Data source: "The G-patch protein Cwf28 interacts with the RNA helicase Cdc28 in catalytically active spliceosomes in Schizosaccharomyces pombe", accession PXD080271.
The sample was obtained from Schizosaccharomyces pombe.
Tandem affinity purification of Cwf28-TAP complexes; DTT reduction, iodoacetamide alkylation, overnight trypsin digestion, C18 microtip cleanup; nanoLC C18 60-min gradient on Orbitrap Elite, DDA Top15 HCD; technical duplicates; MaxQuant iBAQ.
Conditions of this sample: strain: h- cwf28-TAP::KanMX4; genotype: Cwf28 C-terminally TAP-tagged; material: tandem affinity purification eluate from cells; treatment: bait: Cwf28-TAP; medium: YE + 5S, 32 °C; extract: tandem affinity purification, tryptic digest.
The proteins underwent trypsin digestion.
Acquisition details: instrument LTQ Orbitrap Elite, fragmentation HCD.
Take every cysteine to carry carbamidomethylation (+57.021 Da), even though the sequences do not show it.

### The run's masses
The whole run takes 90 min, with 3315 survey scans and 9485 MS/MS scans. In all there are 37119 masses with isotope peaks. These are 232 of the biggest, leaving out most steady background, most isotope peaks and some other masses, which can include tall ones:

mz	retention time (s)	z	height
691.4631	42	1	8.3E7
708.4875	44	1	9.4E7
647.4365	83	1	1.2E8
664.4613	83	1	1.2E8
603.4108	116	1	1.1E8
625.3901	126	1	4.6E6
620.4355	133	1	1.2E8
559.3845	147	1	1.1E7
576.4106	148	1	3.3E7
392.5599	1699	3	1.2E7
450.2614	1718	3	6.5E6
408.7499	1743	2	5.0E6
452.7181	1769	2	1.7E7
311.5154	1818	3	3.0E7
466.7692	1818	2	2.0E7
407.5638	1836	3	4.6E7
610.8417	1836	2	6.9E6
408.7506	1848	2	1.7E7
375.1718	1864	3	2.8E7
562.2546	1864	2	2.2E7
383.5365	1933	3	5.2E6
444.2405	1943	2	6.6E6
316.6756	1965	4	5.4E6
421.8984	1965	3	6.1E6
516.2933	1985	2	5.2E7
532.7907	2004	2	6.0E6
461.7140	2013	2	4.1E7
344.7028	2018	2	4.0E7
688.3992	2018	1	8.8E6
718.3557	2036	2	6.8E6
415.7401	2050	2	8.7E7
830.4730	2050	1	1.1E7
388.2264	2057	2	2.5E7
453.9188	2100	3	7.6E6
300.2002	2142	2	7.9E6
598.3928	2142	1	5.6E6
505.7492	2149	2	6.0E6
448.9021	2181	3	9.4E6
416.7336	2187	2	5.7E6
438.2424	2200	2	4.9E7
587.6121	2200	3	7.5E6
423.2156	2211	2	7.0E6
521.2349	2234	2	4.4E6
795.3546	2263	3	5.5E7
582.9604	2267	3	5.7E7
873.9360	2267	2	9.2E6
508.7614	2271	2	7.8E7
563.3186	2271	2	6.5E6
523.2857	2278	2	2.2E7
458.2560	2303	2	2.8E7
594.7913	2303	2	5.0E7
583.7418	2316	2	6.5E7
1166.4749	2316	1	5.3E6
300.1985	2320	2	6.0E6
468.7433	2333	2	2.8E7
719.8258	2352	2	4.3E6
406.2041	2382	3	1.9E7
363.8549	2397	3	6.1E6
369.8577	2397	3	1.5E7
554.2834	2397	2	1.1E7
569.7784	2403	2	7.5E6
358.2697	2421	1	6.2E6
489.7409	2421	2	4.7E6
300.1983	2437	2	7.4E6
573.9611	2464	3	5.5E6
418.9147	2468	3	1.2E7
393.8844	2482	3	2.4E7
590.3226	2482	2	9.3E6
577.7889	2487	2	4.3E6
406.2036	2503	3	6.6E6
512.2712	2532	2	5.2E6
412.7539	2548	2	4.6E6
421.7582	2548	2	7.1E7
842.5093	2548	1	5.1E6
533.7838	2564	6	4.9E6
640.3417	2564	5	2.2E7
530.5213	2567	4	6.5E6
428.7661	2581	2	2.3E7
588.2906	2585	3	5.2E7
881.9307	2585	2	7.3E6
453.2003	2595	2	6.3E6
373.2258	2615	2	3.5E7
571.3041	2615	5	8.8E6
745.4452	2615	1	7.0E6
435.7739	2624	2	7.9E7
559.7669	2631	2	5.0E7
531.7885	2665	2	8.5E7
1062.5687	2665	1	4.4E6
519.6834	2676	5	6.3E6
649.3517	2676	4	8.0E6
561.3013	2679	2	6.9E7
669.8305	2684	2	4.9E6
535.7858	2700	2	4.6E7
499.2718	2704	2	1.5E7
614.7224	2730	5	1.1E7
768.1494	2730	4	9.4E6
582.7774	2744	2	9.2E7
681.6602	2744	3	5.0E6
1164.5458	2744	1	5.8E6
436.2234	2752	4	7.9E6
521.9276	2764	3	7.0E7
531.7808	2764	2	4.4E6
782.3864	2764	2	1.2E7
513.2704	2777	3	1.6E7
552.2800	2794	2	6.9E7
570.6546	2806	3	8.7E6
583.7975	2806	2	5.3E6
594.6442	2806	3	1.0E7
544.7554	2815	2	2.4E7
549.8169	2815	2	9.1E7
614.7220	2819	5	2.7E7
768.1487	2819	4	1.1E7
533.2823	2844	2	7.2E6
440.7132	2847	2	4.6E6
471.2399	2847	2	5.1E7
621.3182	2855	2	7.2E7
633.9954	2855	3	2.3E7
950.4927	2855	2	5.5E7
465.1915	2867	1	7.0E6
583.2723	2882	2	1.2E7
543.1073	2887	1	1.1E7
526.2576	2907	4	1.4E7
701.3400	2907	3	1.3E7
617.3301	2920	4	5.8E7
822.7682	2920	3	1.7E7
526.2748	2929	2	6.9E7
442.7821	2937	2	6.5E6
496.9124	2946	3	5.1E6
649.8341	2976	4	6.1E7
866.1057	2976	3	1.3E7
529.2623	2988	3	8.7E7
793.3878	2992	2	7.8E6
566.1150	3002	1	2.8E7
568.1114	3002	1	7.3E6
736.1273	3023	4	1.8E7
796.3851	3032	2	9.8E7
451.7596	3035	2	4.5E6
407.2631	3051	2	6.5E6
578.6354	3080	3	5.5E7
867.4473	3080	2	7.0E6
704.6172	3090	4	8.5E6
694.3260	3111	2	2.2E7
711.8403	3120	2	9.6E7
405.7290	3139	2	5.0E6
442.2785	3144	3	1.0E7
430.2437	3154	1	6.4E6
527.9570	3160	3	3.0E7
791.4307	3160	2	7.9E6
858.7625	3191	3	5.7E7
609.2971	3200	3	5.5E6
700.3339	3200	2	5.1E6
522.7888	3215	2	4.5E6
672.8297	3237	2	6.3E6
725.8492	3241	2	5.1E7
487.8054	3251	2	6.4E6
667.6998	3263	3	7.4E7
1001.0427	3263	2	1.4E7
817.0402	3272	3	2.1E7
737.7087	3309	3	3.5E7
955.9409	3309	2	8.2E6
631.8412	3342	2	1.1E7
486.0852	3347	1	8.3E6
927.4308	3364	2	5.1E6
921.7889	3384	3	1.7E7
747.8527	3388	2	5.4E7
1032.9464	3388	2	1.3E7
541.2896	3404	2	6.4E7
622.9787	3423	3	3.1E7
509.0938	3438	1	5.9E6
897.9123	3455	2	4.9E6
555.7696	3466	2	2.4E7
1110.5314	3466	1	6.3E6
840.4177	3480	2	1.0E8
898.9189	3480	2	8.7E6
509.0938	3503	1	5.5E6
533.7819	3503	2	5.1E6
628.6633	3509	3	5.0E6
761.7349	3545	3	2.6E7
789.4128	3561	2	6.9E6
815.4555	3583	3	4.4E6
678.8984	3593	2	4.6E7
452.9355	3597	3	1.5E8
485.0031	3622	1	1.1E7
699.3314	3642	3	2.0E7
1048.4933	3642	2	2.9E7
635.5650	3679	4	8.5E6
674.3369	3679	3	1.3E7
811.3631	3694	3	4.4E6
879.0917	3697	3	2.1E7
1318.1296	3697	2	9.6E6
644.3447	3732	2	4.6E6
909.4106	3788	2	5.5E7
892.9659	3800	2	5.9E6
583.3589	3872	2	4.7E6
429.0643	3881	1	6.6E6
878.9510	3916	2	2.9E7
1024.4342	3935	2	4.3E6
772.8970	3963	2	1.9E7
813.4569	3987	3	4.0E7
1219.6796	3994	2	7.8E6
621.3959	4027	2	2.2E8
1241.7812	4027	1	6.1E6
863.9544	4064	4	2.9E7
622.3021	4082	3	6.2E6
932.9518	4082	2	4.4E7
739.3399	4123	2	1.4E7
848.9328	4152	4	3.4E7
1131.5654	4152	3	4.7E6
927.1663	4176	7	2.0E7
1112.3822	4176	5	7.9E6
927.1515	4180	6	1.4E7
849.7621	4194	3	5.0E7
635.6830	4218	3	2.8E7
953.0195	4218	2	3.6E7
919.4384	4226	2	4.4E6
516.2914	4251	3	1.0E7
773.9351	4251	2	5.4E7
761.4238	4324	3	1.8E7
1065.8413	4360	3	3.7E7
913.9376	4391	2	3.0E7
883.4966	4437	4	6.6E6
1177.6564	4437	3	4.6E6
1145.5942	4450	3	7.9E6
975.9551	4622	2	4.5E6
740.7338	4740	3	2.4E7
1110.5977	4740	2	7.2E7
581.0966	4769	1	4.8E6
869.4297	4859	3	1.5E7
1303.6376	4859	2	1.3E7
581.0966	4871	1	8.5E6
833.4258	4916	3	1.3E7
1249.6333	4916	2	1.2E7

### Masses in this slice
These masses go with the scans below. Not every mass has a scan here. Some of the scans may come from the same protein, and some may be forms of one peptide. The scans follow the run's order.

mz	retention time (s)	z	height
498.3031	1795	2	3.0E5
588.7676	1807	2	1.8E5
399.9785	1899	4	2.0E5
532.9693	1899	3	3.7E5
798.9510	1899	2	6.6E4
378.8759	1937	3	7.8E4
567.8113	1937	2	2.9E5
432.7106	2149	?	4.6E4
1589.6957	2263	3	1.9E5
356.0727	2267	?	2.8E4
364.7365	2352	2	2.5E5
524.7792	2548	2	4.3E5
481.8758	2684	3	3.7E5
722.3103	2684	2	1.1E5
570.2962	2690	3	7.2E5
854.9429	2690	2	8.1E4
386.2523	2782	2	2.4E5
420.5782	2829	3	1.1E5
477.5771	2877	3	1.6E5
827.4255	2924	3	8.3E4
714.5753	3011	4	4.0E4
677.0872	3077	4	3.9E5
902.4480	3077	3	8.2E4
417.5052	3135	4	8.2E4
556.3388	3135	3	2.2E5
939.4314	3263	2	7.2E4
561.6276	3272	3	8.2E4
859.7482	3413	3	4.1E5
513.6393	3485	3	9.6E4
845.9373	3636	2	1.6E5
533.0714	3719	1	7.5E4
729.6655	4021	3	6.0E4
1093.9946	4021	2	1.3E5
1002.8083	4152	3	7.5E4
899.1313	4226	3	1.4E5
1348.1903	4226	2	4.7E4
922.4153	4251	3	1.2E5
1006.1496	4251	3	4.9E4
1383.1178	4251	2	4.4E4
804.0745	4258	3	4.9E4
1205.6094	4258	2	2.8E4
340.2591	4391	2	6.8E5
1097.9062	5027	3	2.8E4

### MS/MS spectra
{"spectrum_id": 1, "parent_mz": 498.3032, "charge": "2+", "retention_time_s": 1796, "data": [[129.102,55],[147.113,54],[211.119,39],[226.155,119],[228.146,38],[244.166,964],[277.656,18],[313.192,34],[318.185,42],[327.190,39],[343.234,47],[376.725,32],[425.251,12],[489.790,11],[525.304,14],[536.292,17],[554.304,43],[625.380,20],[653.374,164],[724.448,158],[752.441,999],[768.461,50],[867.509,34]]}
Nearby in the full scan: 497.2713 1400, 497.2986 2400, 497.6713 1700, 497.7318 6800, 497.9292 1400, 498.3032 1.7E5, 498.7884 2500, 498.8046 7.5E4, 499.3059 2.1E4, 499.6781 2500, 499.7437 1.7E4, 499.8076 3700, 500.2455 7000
Fragment assignments:
y1-H2O	129.102
y1	147.113
b2-NH3	211.119
y2-H2O	226.155
b2	228.146
y2	244.166
b5++	277.656
b6-H2O++	318.185
b6++	327.190
y3	343.234
b7++	376.725
b8++	425.251
prec-NH3++	489.790
internal-PQTVV	525.304
b5-H2O	536.292
b5	554.304
a6	625.380
b6	653.374
a7	724.448
b7	752.441
y7	768.461
Interpretation: ARPQTVVPK [99%]

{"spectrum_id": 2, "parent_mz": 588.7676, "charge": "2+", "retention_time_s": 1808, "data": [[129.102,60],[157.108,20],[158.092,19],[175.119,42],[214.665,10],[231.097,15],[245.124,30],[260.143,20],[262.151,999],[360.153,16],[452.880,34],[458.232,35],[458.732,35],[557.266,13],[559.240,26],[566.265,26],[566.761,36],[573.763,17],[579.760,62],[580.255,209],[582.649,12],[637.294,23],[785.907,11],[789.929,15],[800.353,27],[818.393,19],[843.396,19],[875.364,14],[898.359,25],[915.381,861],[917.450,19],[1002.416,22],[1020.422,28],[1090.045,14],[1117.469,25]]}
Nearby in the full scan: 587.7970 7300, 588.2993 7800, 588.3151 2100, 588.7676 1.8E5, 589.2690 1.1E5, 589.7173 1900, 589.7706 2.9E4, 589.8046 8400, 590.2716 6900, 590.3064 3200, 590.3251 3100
Fragment assignments:
y1-H2O	157.108
y1-NH3	158.092
y1	175.119
y2-NH3	245.124
y2	262.151
y3-NH3	360.153
prec-H2O++	579.760
prec-NH3++	580.255
b5	637.294
b6	800.353
b7-NH3	898.359
b7	915.381
b8	1002.416
y8	1020.422
Interpretation: RESTYYDSR [99%]

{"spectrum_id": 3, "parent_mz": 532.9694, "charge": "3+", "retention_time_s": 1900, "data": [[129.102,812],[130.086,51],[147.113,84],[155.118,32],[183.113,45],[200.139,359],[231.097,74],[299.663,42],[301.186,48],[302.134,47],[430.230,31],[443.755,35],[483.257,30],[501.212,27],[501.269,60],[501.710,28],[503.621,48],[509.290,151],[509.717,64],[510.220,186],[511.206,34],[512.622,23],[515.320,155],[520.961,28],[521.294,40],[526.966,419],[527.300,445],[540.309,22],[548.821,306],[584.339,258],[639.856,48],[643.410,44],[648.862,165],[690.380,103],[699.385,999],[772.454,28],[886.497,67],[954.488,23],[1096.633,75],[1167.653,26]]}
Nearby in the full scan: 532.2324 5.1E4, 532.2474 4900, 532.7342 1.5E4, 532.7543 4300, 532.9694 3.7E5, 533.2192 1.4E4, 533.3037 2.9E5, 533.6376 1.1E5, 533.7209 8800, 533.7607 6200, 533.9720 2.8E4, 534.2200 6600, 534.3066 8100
Fragment assignments:
y1-H2O	129.102
y1-NH3	130.086
y1	147.113
b2-NH3	183.113
b2	200.139
internal-TE	231.097
b6++	299.663
b3	301.186
internal-TEA	302.134
b4	430.230
y8++	443.755
b5-H2O	483.257
b5	501.269
y14+++	509.290
y5	515.320
prec-H2O+++	526.966
prec-NH3+++	527.300
y10-NH3++	540.309
y10++	548.821
y11++	584.339
y12-H2O++	639.856
y6	643.410
y12++	648.862
y13-H2O++	690.380
y13++	699.385
y7	772.454
y8	886.497
b9	954.488
y10	1096.633
Interpretation: AKTEAPLNEKPATVK [99%]

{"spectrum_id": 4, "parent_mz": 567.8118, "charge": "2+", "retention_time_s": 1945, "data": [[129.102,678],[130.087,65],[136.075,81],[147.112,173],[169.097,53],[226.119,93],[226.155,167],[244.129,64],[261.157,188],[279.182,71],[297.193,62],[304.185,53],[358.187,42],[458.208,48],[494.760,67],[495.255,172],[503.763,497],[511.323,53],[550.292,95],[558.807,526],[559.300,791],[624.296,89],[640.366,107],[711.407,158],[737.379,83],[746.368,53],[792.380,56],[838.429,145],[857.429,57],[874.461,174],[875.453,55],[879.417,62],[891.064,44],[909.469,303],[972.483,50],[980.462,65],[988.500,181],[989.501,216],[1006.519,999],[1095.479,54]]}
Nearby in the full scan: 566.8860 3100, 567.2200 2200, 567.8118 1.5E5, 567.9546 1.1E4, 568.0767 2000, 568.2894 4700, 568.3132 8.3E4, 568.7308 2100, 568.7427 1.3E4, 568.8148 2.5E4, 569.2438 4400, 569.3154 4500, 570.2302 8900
Fragment assignments:
y1-H2O	129.102
y1-NH3	130.087
imm. Y	136.075
y1	147.112
internal-PA	169.097
b2	226.155
y2-NH3	244.129
y2	261.157
b3-H2O	279.182
b3	297.193
b9++	494.760
y4	495.255
y9++	503.763
b5	511.323
prec-H2O++	558.807
prec-NH3++	559.300
y5	624.296
b6	640.366
b7	711.407
y6	737.379
y7	838.429
b8-NH3	857.429
b8	874.461
y8	909.469
b9	988.500
y9-NH3	989.501
y9	1006.519
Interpretation: KPATLEAYNK [99%]

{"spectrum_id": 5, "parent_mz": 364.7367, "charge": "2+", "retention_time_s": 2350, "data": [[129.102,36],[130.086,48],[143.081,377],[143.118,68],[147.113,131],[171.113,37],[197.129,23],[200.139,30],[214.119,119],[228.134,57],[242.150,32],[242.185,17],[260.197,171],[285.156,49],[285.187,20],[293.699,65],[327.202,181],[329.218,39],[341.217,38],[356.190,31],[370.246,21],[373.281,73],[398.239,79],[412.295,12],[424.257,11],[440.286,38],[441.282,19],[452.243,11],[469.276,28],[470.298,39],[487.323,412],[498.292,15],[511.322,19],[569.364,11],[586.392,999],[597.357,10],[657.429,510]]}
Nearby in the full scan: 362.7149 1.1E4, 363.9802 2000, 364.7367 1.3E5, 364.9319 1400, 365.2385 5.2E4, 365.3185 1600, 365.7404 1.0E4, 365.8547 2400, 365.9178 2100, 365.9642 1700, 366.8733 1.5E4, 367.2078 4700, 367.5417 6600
Fragment assignments:
y1-H2O	129.102
y1-NH3	130.086
b2	143.081
internal-AV-CO	143.118
y1	147.113
internal-AV	171.113
internal-NI-CO	200.139
internal-VN	214.119
internal-NI	228.134
b3	242.150
y2-H2O	242.185
y2	260.197
internal-AVN	285.156
y5-NH3++	285.187
y5++	293.699
internal-VNI	327.202
y6++	329.218
internal-NII	341.217
b4	356.190
y3	373.281
internal-AVNI	398.239
internal-VNII	440.286
a5	441.282
b5	469.276
y4-NH3	470.298
y4	487.323
y5-NH3	569.364
y5	586.392
y6	657.429
Interpretation: AAVNIIK [99%]

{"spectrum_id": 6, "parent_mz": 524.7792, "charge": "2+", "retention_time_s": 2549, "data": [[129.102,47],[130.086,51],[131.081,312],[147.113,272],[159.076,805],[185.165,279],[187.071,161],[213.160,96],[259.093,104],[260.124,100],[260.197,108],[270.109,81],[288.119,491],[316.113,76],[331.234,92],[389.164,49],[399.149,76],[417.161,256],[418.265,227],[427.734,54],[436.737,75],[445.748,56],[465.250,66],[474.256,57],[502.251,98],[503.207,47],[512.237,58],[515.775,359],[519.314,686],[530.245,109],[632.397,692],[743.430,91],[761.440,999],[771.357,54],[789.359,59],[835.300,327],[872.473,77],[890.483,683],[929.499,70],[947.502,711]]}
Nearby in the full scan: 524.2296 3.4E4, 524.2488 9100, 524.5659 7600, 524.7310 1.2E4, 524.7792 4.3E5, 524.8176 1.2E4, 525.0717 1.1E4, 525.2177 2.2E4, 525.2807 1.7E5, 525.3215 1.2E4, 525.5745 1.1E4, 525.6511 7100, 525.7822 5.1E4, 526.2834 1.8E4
Fragment assignments:
y1-H2O	129.102
y1-NH3	130.086
a2	131.081
y1	147.113
b2	159.076
internal-GE	187.071
internal-EE	259.093
a3	260.124
y2	260.197
b3-H2O	270.109
b3	288.119
internal-GEE	316.113
y3	331.234
a4	389.164
b4-H2O	399.149
b4	417.161
y4	418.265
y8-H2O++	436.737
y8++	445.748
y9-H2O++	465.250
y9++	474.256
a5	502.251
b5-H2O	512.237
prec-H2O++	515.775
y5	519.314
b5	530.245
y6	632.397
y7-H2O	743.430
y7	761.440
b8-H2O	771.357
b8	789.359
y8-H2O	872.473
y8	890.483
y9-H2O	929.499
y9	947.502
Interpretation: TGEELTSAIK [99%]

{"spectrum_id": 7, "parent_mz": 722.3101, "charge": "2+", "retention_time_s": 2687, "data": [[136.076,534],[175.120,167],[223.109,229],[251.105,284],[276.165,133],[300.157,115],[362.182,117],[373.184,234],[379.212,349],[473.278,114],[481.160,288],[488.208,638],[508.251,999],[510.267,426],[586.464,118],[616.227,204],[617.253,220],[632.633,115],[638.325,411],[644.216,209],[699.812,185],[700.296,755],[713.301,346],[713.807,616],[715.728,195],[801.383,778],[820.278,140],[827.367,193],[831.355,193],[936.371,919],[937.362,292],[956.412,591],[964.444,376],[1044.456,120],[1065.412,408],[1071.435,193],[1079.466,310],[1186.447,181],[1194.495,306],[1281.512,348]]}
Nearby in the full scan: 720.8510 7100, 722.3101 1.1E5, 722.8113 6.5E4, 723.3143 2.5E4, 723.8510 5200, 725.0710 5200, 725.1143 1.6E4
Fragment assignments:
y1	175.120
y3-NH3	362.182
b3	373.184
y3	379.212
b4	488.208
y4	508.251
b5	617.253
prec-H2O++	713.301
prec-NH3++	713.807
y7	827.367
b8	936.371
y8	956.412
b9	1065.412
y9	1071.435
Interpretation: TRDDEGFDEFGR [99%]

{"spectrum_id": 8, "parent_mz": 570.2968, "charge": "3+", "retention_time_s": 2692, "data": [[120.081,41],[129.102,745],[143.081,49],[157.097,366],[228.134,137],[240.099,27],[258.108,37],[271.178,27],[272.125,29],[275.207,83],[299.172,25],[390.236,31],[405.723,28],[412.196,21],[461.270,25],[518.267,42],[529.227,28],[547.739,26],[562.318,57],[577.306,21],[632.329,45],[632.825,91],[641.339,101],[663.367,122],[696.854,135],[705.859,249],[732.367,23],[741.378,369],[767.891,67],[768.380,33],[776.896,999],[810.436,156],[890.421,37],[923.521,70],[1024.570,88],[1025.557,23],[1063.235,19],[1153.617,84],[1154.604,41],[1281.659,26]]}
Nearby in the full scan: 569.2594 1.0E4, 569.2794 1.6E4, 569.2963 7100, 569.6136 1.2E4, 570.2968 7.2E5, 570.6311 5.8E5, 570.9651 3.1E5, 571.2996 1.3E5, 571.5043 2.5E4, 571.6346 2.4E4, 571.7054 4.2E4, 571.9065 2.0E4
Fragment assignments:
imm. F	120.081
a2	129.102
internal-AA	143.081
b2	157.097
b3	228.134
internal-EQ-H2O	240.099
internal-EQ	258.108
a4	271.178
internal-AAE	272.125
y2	275.207
b4	299.172
y3	390.236
y7++	405.723
y4	461.270
y14+++	518.267
y5	562.318
y10++	577.306
y11-H2O++	632.329
y11-NH3++	632.825
y11++	641.339
y6	663.367
y12-H2O++	696.854
y12++	705.859
y13-H2O++	732.367
y13++	741.378
y14-H2O++	767.891
y14-NH3++	768.380
y14++	776.896
y7	810.436
y8	923.521
y9	1024.570
y10	1153.617
y11	1281.659
Interpretation: GVAAEQETLFTTADKK [99%]

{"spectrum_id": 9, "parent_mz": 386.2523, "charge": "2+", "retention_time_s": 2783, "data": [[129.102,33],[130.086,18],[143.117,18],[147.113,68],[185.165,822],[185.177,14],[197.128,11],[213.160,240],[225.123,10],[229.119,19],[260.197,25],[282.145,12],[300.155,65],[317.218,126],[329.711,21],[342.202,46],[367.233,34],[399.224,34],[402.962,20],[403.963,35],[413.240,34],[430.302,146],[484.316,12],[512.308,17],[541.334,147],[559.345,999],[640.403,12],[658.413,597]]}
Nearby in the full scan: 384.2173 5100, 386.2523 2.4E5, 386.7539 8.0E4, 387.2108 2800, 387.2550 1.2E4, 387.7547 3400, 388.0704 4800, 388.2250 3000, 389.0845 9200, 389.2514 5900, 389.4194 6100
Fragment assignments:
y1-H2O	129.102
y1-NH3	130.086
y1	147.113
a2	185.165
b2	213.160
internal-VE	229.119
y2	260.197
internal-EIG-H2O	282.145
internal-EIG	300.155
y3	317.218
y6++	329.711
b3	342.202
internal-VEIG	399.224
internal-EIGI	413.240
y4	430.302
a5	484.316
b5	512.308
y5-H2O	541.334
y5	559.345
y6-H2O	640.403
y6	658.413
Interpretation: LVEIGIK [99%]

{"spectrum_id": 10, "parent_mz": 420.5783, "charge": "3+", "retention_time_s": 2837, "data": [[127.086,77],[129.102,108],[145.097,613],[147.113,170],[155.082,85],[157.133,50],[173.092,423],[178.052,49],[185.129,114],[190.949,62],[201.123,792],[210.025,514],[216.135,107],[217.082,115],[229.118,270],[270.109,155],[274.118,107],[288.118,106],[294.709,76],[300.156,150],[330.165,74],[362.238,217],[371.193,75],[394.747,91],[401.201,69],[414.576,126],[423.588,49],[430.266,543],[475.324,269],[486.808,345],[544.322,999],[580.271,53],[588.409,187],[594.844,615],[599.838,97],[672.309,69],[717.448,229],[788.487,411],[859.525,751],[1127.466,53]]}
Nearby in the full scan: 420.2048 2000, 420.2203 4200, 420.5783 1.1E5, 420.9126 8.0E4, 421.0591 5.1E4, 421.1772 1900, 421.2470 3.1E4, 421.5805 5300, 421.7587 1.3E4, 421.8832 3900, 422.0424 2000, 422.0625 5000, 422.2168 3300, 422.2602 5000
Fragment assignments:
y1-H2O	129.102
a2	145.097
y1	147.113
b2-H2O	155.082
internal-IA-CO	157.133
b2	173.092
internal-IA	185.129
internal-IS	201.123
internal-SK	216.135
internal-TD	217.082
internal-DI	229.118
b3-H2O	270.109
b3	288.118
y5++	294.709
internal-DIA	300.156
internal-TDI	330.165
y3	362.238
internal-DIAA	371.193
y7++	394.747
b4	401.201
prec-H2O+++	414.576
y8++	430.266
y4	475.324
y9++	486.808
y10++	544.322
y5	588.409
y11++	594.844
y6	717.448
y7	788.487
y8	859.525
Interpretation: ATDIAAELISKK [99%]

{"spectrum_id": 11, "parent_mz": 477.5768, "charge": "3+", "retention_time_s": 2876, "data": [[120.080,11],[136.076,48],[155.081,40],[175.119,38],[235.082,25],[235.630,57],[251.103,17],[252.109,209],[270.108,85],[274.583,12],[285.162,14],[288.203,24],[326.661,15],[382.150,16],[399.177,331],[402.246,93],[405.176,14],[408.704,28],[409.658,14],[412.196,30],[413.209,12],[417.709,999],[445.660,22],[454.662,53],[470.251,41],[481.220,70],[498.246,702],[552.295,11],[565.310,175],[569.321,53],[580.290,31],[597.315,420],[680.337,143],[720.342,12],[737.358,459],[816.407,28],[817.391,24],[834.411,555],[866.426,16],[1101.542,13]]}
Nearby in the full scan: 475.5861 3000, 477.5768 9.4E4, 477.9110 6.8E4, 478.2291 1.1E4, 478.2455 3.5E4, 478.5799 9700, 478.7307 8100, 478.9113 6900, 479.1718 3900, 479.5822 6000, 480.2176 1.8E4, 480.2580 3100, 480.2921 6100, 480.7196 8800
Fragment assignments:
imm. F	120.080
imm. Y	136.076
internal-PG	155.081
y1	175.119
b2-NH3	235.082
b2	252.109
internal-PGD	270.108
y2	288.203
b3-NH3	382.150
b3	399.177
y3	402.246
y7-H2O++	408.704
y7++	417.709
a4	470.251
b4-NH3	481.220
b4	498.246
y4	565.310
a5	569.321
b5-NH3	580.290
b5	597.315
y5	680.337
y6	737.358
y7-H2O	816.407
y7-NH3	817.391
y7	834.411
Interpretation: NHFVVPGDYNLR [99%]

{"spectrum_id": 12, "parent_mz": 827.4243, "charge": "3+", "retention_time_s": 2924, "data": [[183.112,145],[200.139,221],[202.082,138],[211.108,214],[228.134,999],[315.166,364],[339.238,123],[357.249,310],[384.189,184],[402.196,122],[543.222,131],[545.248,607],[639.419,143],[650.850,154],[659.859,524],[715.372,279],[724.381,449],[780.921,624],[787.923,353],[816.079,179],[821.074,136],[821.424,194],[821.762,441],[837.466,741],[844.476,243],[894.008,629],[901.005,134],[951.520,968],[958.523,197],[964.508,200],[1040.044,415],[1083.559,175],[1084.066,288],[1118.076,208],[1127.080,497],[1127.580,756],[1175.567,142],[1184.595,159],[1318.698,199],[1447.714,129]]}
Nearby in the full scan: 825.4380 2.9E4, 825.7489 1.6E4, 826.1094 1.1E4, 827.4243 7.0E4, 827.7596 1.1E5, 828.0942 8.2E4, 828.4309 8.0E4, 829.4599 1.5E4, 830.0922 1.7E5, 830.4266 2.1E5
Fragment assignments: none
Interpretation: no reliable match

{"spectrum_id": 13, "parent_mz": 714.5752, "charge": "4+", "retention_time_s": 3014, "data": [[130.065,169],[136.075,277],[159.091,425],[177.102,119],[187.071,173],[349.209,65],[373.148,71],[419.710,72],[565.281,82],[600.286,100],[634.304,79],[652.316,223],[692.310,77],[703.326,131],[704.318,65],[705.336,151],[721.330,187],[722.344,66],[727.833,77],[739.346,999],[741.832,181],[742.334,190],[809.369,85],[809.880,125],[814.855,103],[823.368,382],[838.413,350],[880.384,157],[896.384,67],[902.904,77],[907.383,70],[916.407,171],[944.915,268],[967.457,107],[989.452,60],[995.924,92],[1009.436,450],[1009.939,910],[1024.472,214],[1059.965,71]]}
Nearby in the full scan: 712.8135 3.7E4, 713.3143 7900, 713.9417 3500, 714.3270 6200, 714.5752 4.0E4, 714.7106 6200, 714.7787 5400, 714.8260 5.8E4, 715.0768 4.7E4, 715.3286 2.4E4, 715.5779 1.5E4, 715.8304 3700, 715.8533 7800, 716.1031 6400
Fragment assignments:
imm. Y	136.075
imm. W	159.091
a2	177.102
internal-GE	187.071
y3	349.209
internal-WGE	373.148
y8++	419.710
y5	565.281
y6-H2O	634.304
y6	652.316
y7-H2O	721.330
y13-H2O++	727.833
y7	739.346
b13++	741.832
b13++ iso1	742.334
b14-NH3++	814.855
b14++	823.368
y8	838.413
b15++	916.407
b16++	944.915
y9	967.457
b17++	1009.436
b17++ iso1	1009.939
y10	1024.472
Interpretation: GFYSEEHKNYAGVYWGEVSSSETTK [90%]

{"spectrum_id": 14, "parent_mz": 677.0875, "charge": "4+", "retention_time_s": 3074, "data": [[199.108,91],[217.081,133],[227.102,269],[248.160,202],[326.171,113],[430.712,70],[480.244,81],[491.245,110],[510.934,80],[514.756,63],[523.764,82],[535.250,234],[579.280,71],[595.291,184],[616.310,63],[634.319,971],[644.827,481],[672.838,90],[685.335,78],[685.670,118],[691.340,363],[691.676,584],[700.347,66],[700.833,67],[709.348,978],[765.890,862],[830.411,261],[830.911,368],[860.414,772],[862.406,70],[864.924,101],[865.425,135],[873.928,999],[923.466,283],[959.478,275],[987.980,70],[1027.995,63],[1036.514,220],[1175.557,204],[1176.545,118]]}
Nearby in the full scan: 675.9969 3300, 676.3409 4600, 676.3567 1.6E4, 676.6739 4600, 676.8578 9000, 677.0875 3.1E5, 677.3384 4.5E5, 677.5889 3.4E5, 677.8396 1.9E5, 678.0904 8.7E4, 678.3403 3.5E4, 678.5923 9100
Fragment assignments:
internal-SE	217.081
b2-NH3	227.102
y2	248.160
internal-VPE	326.171
b7++	430.712
b8++	480.244
y4	491.245
y13+++	510.934
b9-H2O++	514.756
b9++	523.764
b4	535.250
b10-H2O++	579.280
y10++	595.291
b5-H2O	616.310
b5	634.319
b11++	644.827
prec-NH3++++	672.838
y18+++	691.340
y18+++ iso1	691.676
b12-H2O++	700.347
b12-NH3++	700.833
b12++	709.348
y13++	765.890
y14++	830.411
y14++ iso1	830.911
b7	860.414
y15-H2O++	864.924
y15-NH3++	865.425
y15++	873.928
y16++	923.466
b8	959.478
y17++	987.980
y18-NH3++	1027.995
y18++	1036.514
b10	1175.557
Interpretation: KDQYVPEVSELEVDRVNVDQDTK [99%]

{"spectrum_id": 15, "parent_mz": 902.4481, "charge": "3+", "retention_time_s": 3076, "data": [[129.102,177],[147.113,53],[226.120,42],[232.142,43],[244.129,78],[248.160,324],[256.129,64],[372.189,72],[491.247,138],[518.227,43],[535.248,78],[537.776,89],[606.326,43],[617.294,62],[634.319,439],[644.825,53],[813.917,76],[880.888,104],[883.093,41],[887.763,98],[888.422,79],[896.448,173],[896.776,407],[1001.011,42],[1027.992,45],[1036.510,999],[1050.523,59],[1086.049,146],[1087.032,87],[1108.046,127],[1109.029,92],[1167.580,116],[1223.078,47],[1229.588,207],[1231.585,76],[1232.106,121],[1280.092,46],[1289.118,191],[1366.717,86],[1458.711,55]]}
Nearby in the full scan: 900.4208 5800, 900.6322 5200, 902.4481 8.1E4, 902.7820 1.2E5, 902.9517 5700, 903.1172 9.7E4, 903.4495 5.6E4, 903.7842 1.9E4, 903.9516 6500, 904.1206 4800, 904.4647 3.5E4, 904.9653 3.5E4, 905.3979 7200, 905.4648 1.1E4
The same neutral mass as scan 14, in a different charge state and at about the same time. The peaks in common include scan 14's b4, b5, b11++, y2, y4 and y18++.
Fragment assignments:
y1-H2O	129.102
y1	147.113
b2-H2O	226.120
b2	244.129
y2	248.160
b3	372.189
y4	491.247
b4-NH3	518.227
b4	535.248
y9++	537.776
a5	606.326
b5-NH3	617.294
b5	634.319
b11++	644.825
prec-H2O+++	896.448
prec-NH3+++	896.776
b17++	1001.011
y18-NH3++	1027.992
y18++	1036.510
b18++	1050.523
y19++	1086.049
b19++	1108.046
y20++	1167.580
y21-NH3++	1223.078
b21++	1229.588
y21++	1231.585
b22++	1280.092
y22++	1289.118
Interpretation: KDQYVPEVSELEVDRVNVDQDTK [99%]

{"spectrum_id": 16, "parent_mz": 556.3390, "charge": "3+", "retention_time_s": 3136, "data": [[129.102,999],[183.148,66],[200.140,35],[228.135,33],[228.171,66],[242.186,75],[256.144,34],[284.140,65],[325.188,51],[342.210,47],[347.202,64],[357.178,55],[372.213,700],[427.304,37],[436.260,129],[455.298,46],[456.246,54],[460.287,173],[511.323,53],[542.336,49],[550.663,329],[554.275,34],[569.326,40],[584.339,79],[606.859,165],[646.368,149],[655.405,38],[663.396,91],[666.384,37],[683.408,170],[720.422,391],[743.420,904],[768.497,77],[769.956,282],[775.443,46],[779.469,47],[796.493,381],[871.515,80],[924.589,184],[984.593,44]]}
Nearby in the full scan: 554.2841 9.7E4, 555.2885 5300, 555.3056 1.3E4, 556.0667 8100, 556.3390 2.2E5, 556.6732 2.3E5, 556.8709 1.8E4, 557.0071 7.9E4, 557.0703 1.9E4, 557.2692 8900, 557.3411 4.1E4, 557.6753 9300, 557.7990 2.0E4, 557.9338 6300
Fragment assignments:
internal-NI-CO	200.140
internal-NI	228.135
b2	228.171
internal-LK	242.186
internal-PW-CO	256.144
internal-PW	284.140
b3-NH3	325.188
b3	342.210
y3	347.202
internal-NIE	357.178
y6++	372.213
a4	427.304
y7++	436.260
b4	455.298
internal-VNIE	456.246
y4	460.287
b9++	511.323
y9++	542.336
prec-NH3+++	550.663
b5	584.339
y10++	606.859
y5	646.368
y11++	663.396
b6-NH3	666.384
b6	683.408
y12++	720.422
y6	743.420
a7	768.497
y13++	769.956
b7-NH3	779.469
b7	796.493
y7	871.515
b8	924.589
y8	984.593
Interpretation: KVNIEVLKPWIATR [99%]

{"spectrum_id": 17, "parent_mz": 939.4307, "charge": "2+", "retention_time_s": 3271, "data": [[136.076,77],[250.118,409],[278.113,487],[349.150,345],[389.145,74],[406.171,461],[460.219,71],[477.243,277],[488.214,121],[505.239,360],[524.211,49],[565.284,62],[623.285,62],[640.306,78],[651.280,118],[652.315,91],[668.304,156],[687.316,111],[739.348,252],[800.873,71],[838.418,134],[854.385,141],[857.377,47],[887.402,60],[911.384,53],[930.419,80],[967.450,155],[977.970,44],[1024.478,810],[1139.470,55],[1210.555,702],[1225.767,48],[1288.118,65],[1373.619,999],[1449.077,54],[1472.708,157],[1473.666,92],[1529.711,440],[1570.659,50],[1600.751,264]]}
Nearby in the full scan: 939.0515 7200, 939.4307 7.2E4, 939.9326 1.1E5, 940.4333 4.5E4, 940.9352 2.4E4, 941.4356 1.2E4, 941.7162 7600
Relative to scan 13, this peptide measures about 977.42 Da lighter. Recurring here: that scan's y5, y6, y7, y8, y9 and y10.
Fragment assignments:
imm. Y	136.076
a2	250.118
b2	278.113
b3	349.150
b4-NH3	389.145
b4	406.171
a5	477.243
b5-NH3	488.214
b5	505.239
y5	565.284
a6	640.306
b6-NH3	651.280
y6	652.315
b6	668.304
y12++	687.316
y7	739.348
y15++	800.873
y8	838.418
b7	854.385
prec-H2O++	930.419
y9	967.450
y10	1024.478
y11	1210.555
y12	1373.619
y13	1472.708
y14	1529.711
y15	1600.751
Interpretation: NYAGVYWGEVSSSETTK [99%]

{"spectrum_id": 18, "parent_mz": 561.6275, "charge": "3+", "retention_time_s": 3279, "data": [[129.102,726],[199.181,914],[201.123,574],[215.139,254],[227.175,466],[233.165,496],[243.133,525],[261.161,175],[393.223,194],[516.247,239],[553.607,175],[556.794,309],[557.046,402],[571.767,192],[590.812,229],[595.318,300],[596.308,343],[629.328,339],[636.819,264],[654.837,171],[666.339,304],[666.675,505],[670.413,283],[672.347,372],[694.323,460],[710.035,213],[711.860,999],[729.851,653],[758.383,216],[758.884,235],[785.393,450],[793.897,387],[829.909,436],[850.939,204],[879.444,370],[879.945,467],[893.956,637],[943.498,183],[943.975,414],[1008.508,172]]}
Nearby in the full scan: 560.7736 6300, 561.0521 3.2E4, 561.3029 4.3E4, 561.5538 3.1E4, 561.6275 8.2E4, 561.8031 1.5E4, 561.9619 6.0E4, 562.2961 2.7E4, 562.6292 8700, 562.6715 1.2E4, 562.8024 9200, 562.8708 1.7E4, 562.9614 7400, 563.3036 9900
Fragment assignments:
a2	233.165
b2	261.161
y10++	590.812
y11++	654.837
y12++	711.860
y13++	785.393
Interpretation: LFNQVEIRPEMIGH [80%]

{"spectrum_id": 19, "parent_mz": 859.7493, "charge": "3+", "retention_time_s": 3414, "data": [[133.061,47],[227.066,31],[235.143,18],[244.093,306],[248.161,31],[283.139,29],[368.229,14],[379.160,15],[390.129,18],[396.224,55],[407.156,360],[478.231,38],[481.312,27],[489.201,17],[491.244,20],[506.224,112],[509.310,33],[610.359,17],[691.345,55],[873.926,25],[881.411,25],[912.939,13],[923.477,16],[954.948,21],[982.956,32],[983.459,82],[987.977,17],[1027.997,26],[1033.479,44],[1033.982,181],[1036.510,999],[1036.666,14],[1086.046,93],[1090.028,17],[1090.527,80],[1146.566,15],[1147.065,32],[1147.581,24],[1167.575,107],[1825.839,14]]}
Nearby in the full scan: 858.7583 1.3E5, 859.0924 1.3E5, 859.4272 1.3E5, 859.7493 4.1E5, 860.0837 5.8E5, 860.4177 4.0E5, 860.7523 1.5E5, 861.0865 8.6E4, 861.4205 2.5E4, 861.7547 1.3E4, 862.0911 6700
Against scan 14, the neutral mass is about 128.09 Da lighter. The peaks in common include scan 14's y2, y4, y15++, y17++ and y18++. Shifted by that mass: scan 14's b4 to 407.156 (b3 here), b5 to 506.224 (b4 here).
Fragment assignments:
b2-NH3	227.066
b2	244.093
y2	248.161
a3	379.160
b3-NH3	390.129
b3	407.156
a4	478.231
b4-NH3	489.201
y4	491.244
b4	506.224
y15++	873.926
y17++	987.977
y18-NH3++	1027.997
y18++	1036.510
y19++	1086.046
y20++	1167.575
Interpretation: DQYVPEVSELEVDRVNVDQDTK [90%]
Probably mixed in: GPQLITGFSAEEGVHYQNETIQR (3+), giving b3 283.139, b4 396.224, b5 509.310, b6 610.359

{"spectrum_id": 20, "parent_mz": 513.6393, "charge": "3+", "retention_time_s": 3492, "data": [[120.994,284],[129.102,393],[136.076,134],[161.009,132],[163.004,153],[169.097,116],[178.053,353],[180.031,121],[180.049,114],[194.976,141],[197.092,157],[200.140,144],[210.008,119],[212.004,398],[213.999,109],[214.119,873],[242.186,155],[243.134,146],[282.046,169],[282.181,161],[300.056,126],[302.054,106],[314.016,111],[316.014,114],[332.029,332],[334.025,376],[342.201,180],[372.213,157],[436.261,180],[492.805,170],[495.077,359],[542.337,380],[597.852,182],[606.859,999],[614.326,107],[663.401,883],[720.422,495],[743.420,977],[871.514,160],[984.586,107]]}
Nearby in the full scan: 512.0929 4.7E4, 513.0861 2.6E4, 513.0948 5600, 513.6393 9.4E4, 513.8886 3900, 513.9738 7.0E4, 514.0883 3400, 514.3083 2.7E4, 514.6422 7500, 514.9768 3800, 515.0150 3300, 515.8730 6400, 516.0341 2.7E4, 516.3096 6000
Against scan 16, the neutral mass is about 128.10 Da lighter. The peaks in common include scan 16's y6, y6++, y7, y7++, y9++, y10++, y11++ and y12++.
Fragment assignments:
b2-NH3	197.092
b2	214.119
internal-LK	242.186
internal-IE	243.134
internal-IEV	342.201
y6++	372.213
y7++	436.261
y8++	492.805
y9++	542.337
y10-H2O++	597.852
y10++	606.859
y11++	663.401
y12++	720.422
y6	743.420
y7	871.514
Interpretation: VNIEVLKPWIATR [99%]

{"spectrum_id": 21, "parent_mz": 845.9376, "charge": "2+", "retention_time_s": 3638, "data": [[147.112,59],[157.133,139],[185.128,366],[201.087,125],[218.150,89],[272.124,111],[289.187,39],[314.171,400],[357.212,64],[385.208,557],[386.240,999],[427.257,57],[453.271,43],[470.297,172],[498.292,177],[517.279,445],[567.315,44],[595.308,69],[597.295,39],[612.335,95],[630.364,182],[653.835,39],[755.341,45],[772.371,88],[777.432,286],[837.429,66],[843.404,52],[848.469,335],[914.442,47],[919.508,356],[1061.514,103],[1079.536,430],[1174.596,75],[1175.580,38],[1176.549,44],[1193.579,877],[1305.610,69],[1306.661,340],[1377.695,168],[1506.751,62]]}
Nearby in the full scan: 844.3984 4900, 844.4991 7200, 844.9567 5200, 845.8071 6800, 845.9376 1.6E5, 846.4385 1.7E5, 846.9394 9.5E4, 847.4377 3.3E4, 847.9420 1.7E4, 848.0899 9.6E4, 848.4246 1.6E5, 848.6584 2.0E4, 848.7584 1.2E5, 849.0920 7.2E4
Fragment assignments:
y1	147.112
a2	157.133
b2	185.128
internal-AE	201.087
y2	218.150
internal-AEA	272.124
y3	289.187
b3	314.171
a4	357.212
b4	385.208
y4	386.240
a5	470.297
b5	498.292
y5	517.279
b6-NH3	595.308
y11++	597.295
b6	612.335
y6	630.364
y12++	653.835
b7-NH3	755.341
b7	772.371
y7	777.432
prec-NH3++	837.429
b8	843.404
y8	848.469
b9	914.442
y9	919.508
b10	1061.514
y10	1079.536
b11	1174.596
y11-NH3	1176.549
y11	1193.579
y12	1306.661
y13	1377.695
y14	1506.751
Interpretation: LAEALNCAAFIMPAAK [99%]

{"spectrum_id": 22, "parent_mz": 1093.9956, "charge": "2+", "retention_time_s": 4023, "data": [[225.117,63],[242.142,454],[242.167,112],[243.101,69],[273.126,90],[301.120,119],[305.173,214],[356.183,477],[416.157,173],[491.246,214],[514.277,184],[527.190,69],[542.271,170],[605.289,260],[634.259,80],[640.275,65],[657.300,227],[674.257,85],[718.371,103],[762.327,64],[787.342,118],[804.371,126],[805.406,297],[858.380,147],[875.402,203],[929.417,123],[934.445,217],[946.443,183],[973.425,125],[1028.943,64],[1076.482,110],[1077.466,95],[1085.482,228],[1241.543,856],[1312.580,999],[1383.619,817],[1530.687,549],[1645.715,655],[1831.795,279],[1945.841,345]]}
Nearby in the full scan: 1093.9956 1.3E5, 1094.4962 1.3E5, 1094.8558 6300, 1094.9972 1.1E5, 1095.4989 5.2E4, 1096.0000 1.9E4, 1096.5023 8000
Fragment assignments:
internal-NWD	416.157
y5	491.246
a4	514.277
b4	542.271
y6	605.289
b5-NH3	640.275
b5	657.300
y7	718.371
b6-NH3	787.342
b6	804.371
y8	805.406
b7-NH3	858.380
b7	875.402
b8-NH3	929.417
y9	934.445
b8	946.443
y17++	973.425
y18-NH3++	1028.943
b9-NH3	1076.482
prec-NH3++	1085.482
y11	1241.543
y12	1312.580
y13	1383.619
y14	1530.687
y15	1645.715
y16	1831.795
y17	1945.841
Interpretation: IQNWDFAAFCESLNGETGK [99%]

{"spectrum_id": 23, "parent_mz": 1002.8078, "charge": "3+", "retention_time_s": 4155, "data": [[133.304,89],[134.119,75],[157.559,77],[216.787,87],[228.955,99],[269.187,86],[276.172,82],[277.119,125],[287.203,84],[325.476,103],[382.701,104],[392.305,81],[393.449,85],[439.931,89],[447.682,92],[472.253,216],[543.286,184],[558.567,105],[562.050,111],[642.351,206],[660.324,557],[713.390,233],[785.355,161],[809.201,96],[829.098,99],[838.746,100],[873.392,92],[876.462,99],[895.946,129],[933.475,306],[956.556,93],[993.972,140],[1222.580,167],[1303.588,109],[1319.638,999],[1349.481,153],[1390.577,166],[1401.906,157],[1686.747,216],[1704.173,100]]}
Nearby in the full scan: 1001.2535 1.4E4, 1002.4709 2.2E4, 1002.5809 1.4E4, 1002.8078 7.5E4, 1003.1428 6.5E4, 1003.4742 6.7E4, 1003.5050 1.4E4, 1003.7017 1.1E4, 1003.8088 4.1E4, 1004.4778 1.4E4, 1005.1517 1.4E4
Fragment assignments:
b2	277.119
y4	472.253
y5	543.286
y6	642.351
y13++	660.324
y7	713.390
b13-H2O++	785.355
y8	876.462
y9	933.475
y12	1222.580
y13	1319.638
b14	1686.747
Interpretation: FEVEMQWGHIGWSVPSAMGYAVAAPER via the M+1 peak [90%]

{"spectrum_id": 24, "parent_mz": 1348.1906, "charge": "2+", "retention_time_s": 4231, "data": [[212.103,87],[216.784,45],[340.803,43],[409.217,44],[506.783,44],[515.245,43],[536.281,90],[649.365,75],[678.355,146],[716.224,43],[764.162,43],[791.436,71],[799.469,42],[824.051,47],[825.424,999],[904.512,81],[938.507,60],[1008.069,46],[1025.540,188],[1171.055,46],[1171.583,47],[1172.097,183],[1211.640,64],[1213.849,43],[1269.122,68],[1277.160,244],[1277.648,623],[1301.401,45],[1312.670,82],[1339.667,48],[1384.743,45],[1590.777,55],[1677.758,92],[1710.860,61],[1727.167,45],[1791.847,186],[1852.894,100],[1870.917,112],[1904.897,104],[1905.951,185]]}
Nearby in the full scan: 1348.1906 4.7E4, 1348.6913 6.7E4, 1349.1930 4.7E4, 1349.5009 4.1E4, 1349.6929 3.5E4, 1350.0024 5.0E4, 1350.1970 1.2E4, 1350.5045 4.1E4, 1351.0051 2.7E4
Fragment assignments:
internal-PN	212.103
y3	409.217
internal-PNPNI	536.281
internal-PNPNIL	649.365
b7	678.355
b8	791.436
y7	825.424
b9	904.512
y8	938.507
y9	1025.540
y11	1211.640
y23++	1277.160
y12	1312.670
prec-NH3++	1339.667
y14	1590.777
y16	1791.847
Interpretation: AAPNPNILLNSDYTSVSIPGYVFSR [99%]

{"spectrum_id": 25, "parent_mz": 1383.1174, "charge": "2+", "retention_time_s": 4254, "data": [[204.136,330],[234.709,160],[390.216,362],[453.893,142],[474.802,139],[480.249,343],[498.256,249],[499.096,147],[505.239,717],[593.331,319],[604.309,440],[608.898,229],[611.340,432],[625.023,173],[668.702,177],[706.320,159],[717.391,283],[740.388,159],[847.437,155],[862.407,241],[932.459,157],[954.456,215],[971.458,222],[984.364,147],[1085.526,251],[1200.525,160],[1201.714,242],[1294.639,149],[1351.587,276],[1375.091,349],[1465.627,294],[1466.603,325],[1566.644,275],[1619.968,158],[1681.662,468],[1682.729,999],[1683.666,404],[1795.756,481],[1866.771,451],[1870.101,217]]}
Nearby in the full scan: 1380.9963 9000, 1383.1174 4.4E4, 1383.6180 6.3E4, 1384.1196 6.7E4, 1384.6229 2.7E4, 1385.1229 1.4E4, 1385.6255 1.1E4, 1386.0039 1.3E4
Fragment assignments:
y2	204.136
y3	390.216
b5-H2O	480.249
b5	498.256
y4	505.239
b6-H2O	593.331
y5	604.309
b6	611.340
y6	717.391
b7	740.388
b9	971.458
y12	1465.627
y13	1566.644
Interpretation: EGPTLIECAIDTDDCTQELVDWGK [90%]

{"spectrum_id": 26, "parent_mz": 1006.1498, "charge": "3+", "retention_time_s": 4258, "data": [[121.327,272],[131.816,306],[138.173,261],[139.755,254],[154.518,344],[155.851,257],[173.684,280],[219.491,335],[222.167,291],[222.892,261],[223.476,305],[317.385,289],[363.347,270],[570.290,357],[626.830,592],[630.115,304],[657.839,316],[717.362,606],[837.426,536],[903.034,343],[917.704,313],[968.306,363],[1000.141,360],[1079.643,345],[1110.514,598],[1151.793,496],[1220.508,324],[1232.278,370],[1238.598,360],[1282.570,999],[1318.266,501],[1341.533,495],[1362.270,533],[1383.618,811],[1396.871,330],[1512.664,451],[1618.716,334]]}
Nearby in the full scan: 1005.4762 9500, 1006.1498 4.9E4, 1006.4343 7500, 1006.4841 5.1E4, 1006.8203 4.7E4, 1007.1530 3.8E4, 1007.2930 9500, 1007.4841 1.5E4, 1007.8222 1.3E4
Fragment assignments:
y7	837.426
prec-H2O+++	1000.141
y11	1282.570
y12	1383.618
y13	1512.664
Interpretation: QIQGLVDSNTTLYAETGDSWFNGLQMK [60%]

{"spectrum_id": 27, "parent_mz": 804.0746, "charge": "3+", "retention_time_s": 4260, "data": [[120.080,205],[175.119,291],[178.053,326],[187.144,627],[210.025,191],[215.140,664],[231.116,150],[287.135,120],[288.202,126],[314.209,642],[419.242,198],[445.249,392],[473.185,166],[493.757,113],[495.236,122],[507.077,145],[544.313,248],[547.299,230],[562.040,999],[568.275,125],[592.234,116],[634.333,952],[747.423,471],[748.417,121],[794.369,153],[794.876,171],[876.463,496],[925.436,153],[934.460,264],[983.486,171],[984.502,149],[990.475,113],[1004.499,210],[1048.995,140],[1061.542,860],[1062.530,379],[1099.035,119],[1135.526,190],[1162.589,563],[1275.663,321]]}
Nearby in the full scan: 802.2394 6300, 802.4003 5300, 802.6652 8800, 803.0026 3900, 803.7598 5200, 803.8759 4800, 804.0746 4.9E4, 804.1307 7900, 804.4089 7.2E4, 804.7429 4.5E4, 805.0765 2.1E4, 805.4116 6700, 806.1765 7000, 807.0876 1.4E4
Fragment assignments:
imm. F	120.080
y1	175.119
a2	187.144
b2	215.140
internal-VM	231.116
internal-TGQ	287.135
y2	288.202
b3	314.209
y3	419.242
b4	445.249
y8-H2O++	493.757
b5	544.313
y4	547.299
y5	634.333
y6	747.423
y7	876.463
y17-NH3++	925.436
y18++	983.486
y19++	1048.995
y9	1061.542
b11	1135.526
y10	1162.589
y11	1275.663
Interpretation: TIVMVGDGSFQLTGQEISQMIR [99%]

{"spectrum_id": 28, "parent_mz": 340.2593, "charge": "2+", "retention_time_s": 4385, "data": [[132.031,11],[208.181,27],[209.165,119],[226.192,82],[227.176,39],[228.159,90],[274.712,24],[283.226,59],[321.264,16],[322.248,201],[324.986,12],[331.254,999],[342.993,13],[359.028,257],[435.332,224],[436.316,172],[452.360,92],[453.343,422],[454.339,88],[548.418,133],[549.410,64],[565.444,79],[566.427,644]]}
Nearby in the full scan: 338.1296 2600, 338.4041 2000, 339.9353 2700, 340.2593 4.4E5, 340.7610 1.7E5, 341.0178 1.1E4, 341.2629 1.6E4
Fragment assignments: none
Interpretation: none found

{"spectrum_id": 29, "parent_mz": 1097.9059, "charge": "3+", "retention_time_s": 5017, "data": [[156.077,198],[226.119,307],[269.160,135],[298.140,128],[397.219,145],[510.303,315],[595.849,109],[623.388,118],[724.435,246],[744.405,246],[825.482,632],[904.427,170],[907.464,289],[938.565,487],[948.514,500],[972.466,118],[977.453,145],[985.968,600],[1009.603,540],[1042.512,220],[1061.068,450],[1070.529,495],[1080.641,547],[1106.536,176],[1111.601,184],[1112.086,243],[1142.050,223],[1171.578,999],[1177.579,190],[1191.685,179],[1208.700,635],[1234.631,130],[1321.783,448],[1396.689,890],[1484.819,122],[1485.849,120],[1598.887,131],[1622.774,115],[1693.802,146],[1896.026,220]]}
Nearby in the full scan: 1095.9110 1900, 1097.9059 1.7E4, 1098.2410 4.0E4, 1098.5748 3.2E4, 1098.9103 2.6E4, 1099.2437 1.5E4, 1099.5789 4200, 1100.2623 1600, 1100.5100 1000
Fragment assignments: none
Interpretation: unassigned

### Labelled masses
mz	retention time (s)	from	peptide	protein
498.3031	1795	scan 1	ARPQTVVPK	pdc101
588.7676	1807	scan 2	RESTYYDSR	SPCC825.05c
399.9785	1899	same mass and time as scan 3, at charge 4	AKTEAPLNEKPATVK	rps1501
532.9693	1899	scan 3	AKTEAPLNEKPATVK	rps1501
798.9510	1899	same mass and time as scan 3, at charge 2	AKTEAPLNEKPATVK	rps1501
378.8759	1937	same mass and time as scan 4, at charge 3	KPATLEAYNK	pdc101
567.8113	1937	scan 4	KPATLEAYNK	pdc101
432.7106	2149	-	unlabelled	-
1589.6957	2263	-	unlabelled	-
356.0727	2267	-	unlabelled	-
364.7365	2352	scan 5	AAVNIIK	rpl3202
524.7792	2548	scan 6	TGEELTSAIK	pdc101
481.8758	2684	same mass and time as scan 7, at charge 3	TRDDEGFDEFGR	SPCC825.05c
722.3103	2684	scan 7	TRDDEGFDEFGR	SPCC825.05c
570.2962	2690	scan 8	GVAAEQETLFTTADKK	SPCC825.05c
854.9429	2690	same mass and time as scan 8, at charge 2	GVAAEQETLFTTADKK	SPCC825.05c
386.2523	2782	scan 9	LVEIGIK	pdc101
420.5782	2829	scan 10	ATDIAAELISKK	pdc101
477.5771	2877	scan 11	NHFVVPGDYNLR	pdc101
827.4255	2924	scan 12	unlabelled	-
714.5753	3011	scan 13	GFYSEEHKNYAGVYWGEVSSSETTK	pdc101
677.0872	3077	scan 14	KDQYVPEVSELEVDRVNVDQDTK	rps1701
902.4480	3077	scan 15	KDQYVPEVSELEVDRVNVDQDTK	rps1701
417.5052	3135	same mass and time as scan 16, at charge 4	KVNIEVLKPWIATR	SPCC825.05c
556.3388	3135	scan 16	KVNIEVLKPWIATR	SPCC825.05c
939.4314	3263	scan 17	NYAGVYWGEVSSSETTK	pdc101
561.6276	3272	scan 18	LFNQVEIRPEMIGH (uncertain)	rps1501 (or a close relative), if the peptide is right
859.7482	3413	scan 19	DQYVPEVSELEVDRVNVDQDTK	rps1701
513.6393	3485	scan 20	VNIEVLKPWIATR	SPCC825.05c
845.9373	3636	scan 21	LAEALNCAAFIMPAAK	pdc101
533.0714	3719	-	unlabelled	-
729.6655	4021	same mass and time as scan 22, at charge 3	IQNWDFAAFCESLNGETGK	pdc101
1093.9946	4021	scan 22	IQNWDFAAFCESLNGETGK	pdc101
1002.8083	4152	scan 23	FEVEMQWGHIGWSVPSAMGYAVAAPER via the M+1 peak	pdc101
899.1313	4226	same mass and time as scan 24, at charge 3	AAPNPNILLNSDYTSVSIPGYVFSR	pdc101
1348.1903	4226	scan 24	AAPNPNILLNSDYTSVSIPGYVFSR	pdc101
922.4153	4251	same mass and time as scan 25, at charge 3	EGPTLIECAIDTDDCTQELVDWGK	pdc101
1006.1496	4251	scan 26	QIQGLVDSNTTLYAETGDSWFNGLQMK (uncertain)	pdc101, if the peptide is right
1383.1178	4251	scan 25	EGPTLIECAIDTDDCTQELVDWGK	pdc101
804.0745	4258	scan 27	TIVMVGDGSFQLTGQEISQMIR	pdc101
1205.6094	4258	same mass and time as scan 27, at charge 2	TIVMVGDGSFQLTGQEISQMIR	pdc101
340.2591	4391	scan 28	unlabelled	-
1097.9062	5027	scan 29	unlabelled	-

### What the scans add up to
- Scans 1, 4, 6, 9, 10, 11, 13, 17, 21, 22, 23, 24, 25 and 27: 14 peptides of Probable pyruvate decarboxylase Pdc101 (pdc101, Q92345). These scans cover residues 19-37, 204-215, 238-278, 304-328, 345-363, 412-438, 440-461, 490-508, 516-525 and 532-555 of its 569 residues. Scan 26 may belong here too.
- Scans 2, 7, 8, 16 and 20: 5 peptides of PWI domain-containing protein C825.05c (SPCC825.05c, Q9USH5). These scans cover residues 7-22, 41-54, 170-178 and 254-265 of its 301 residues.
- Scans 14, 15 and 19: 2 peptides of Small ribosomal subunit protein eS17A (rps1701, O42984). These scans cover residues 81-103 of its 131 residues.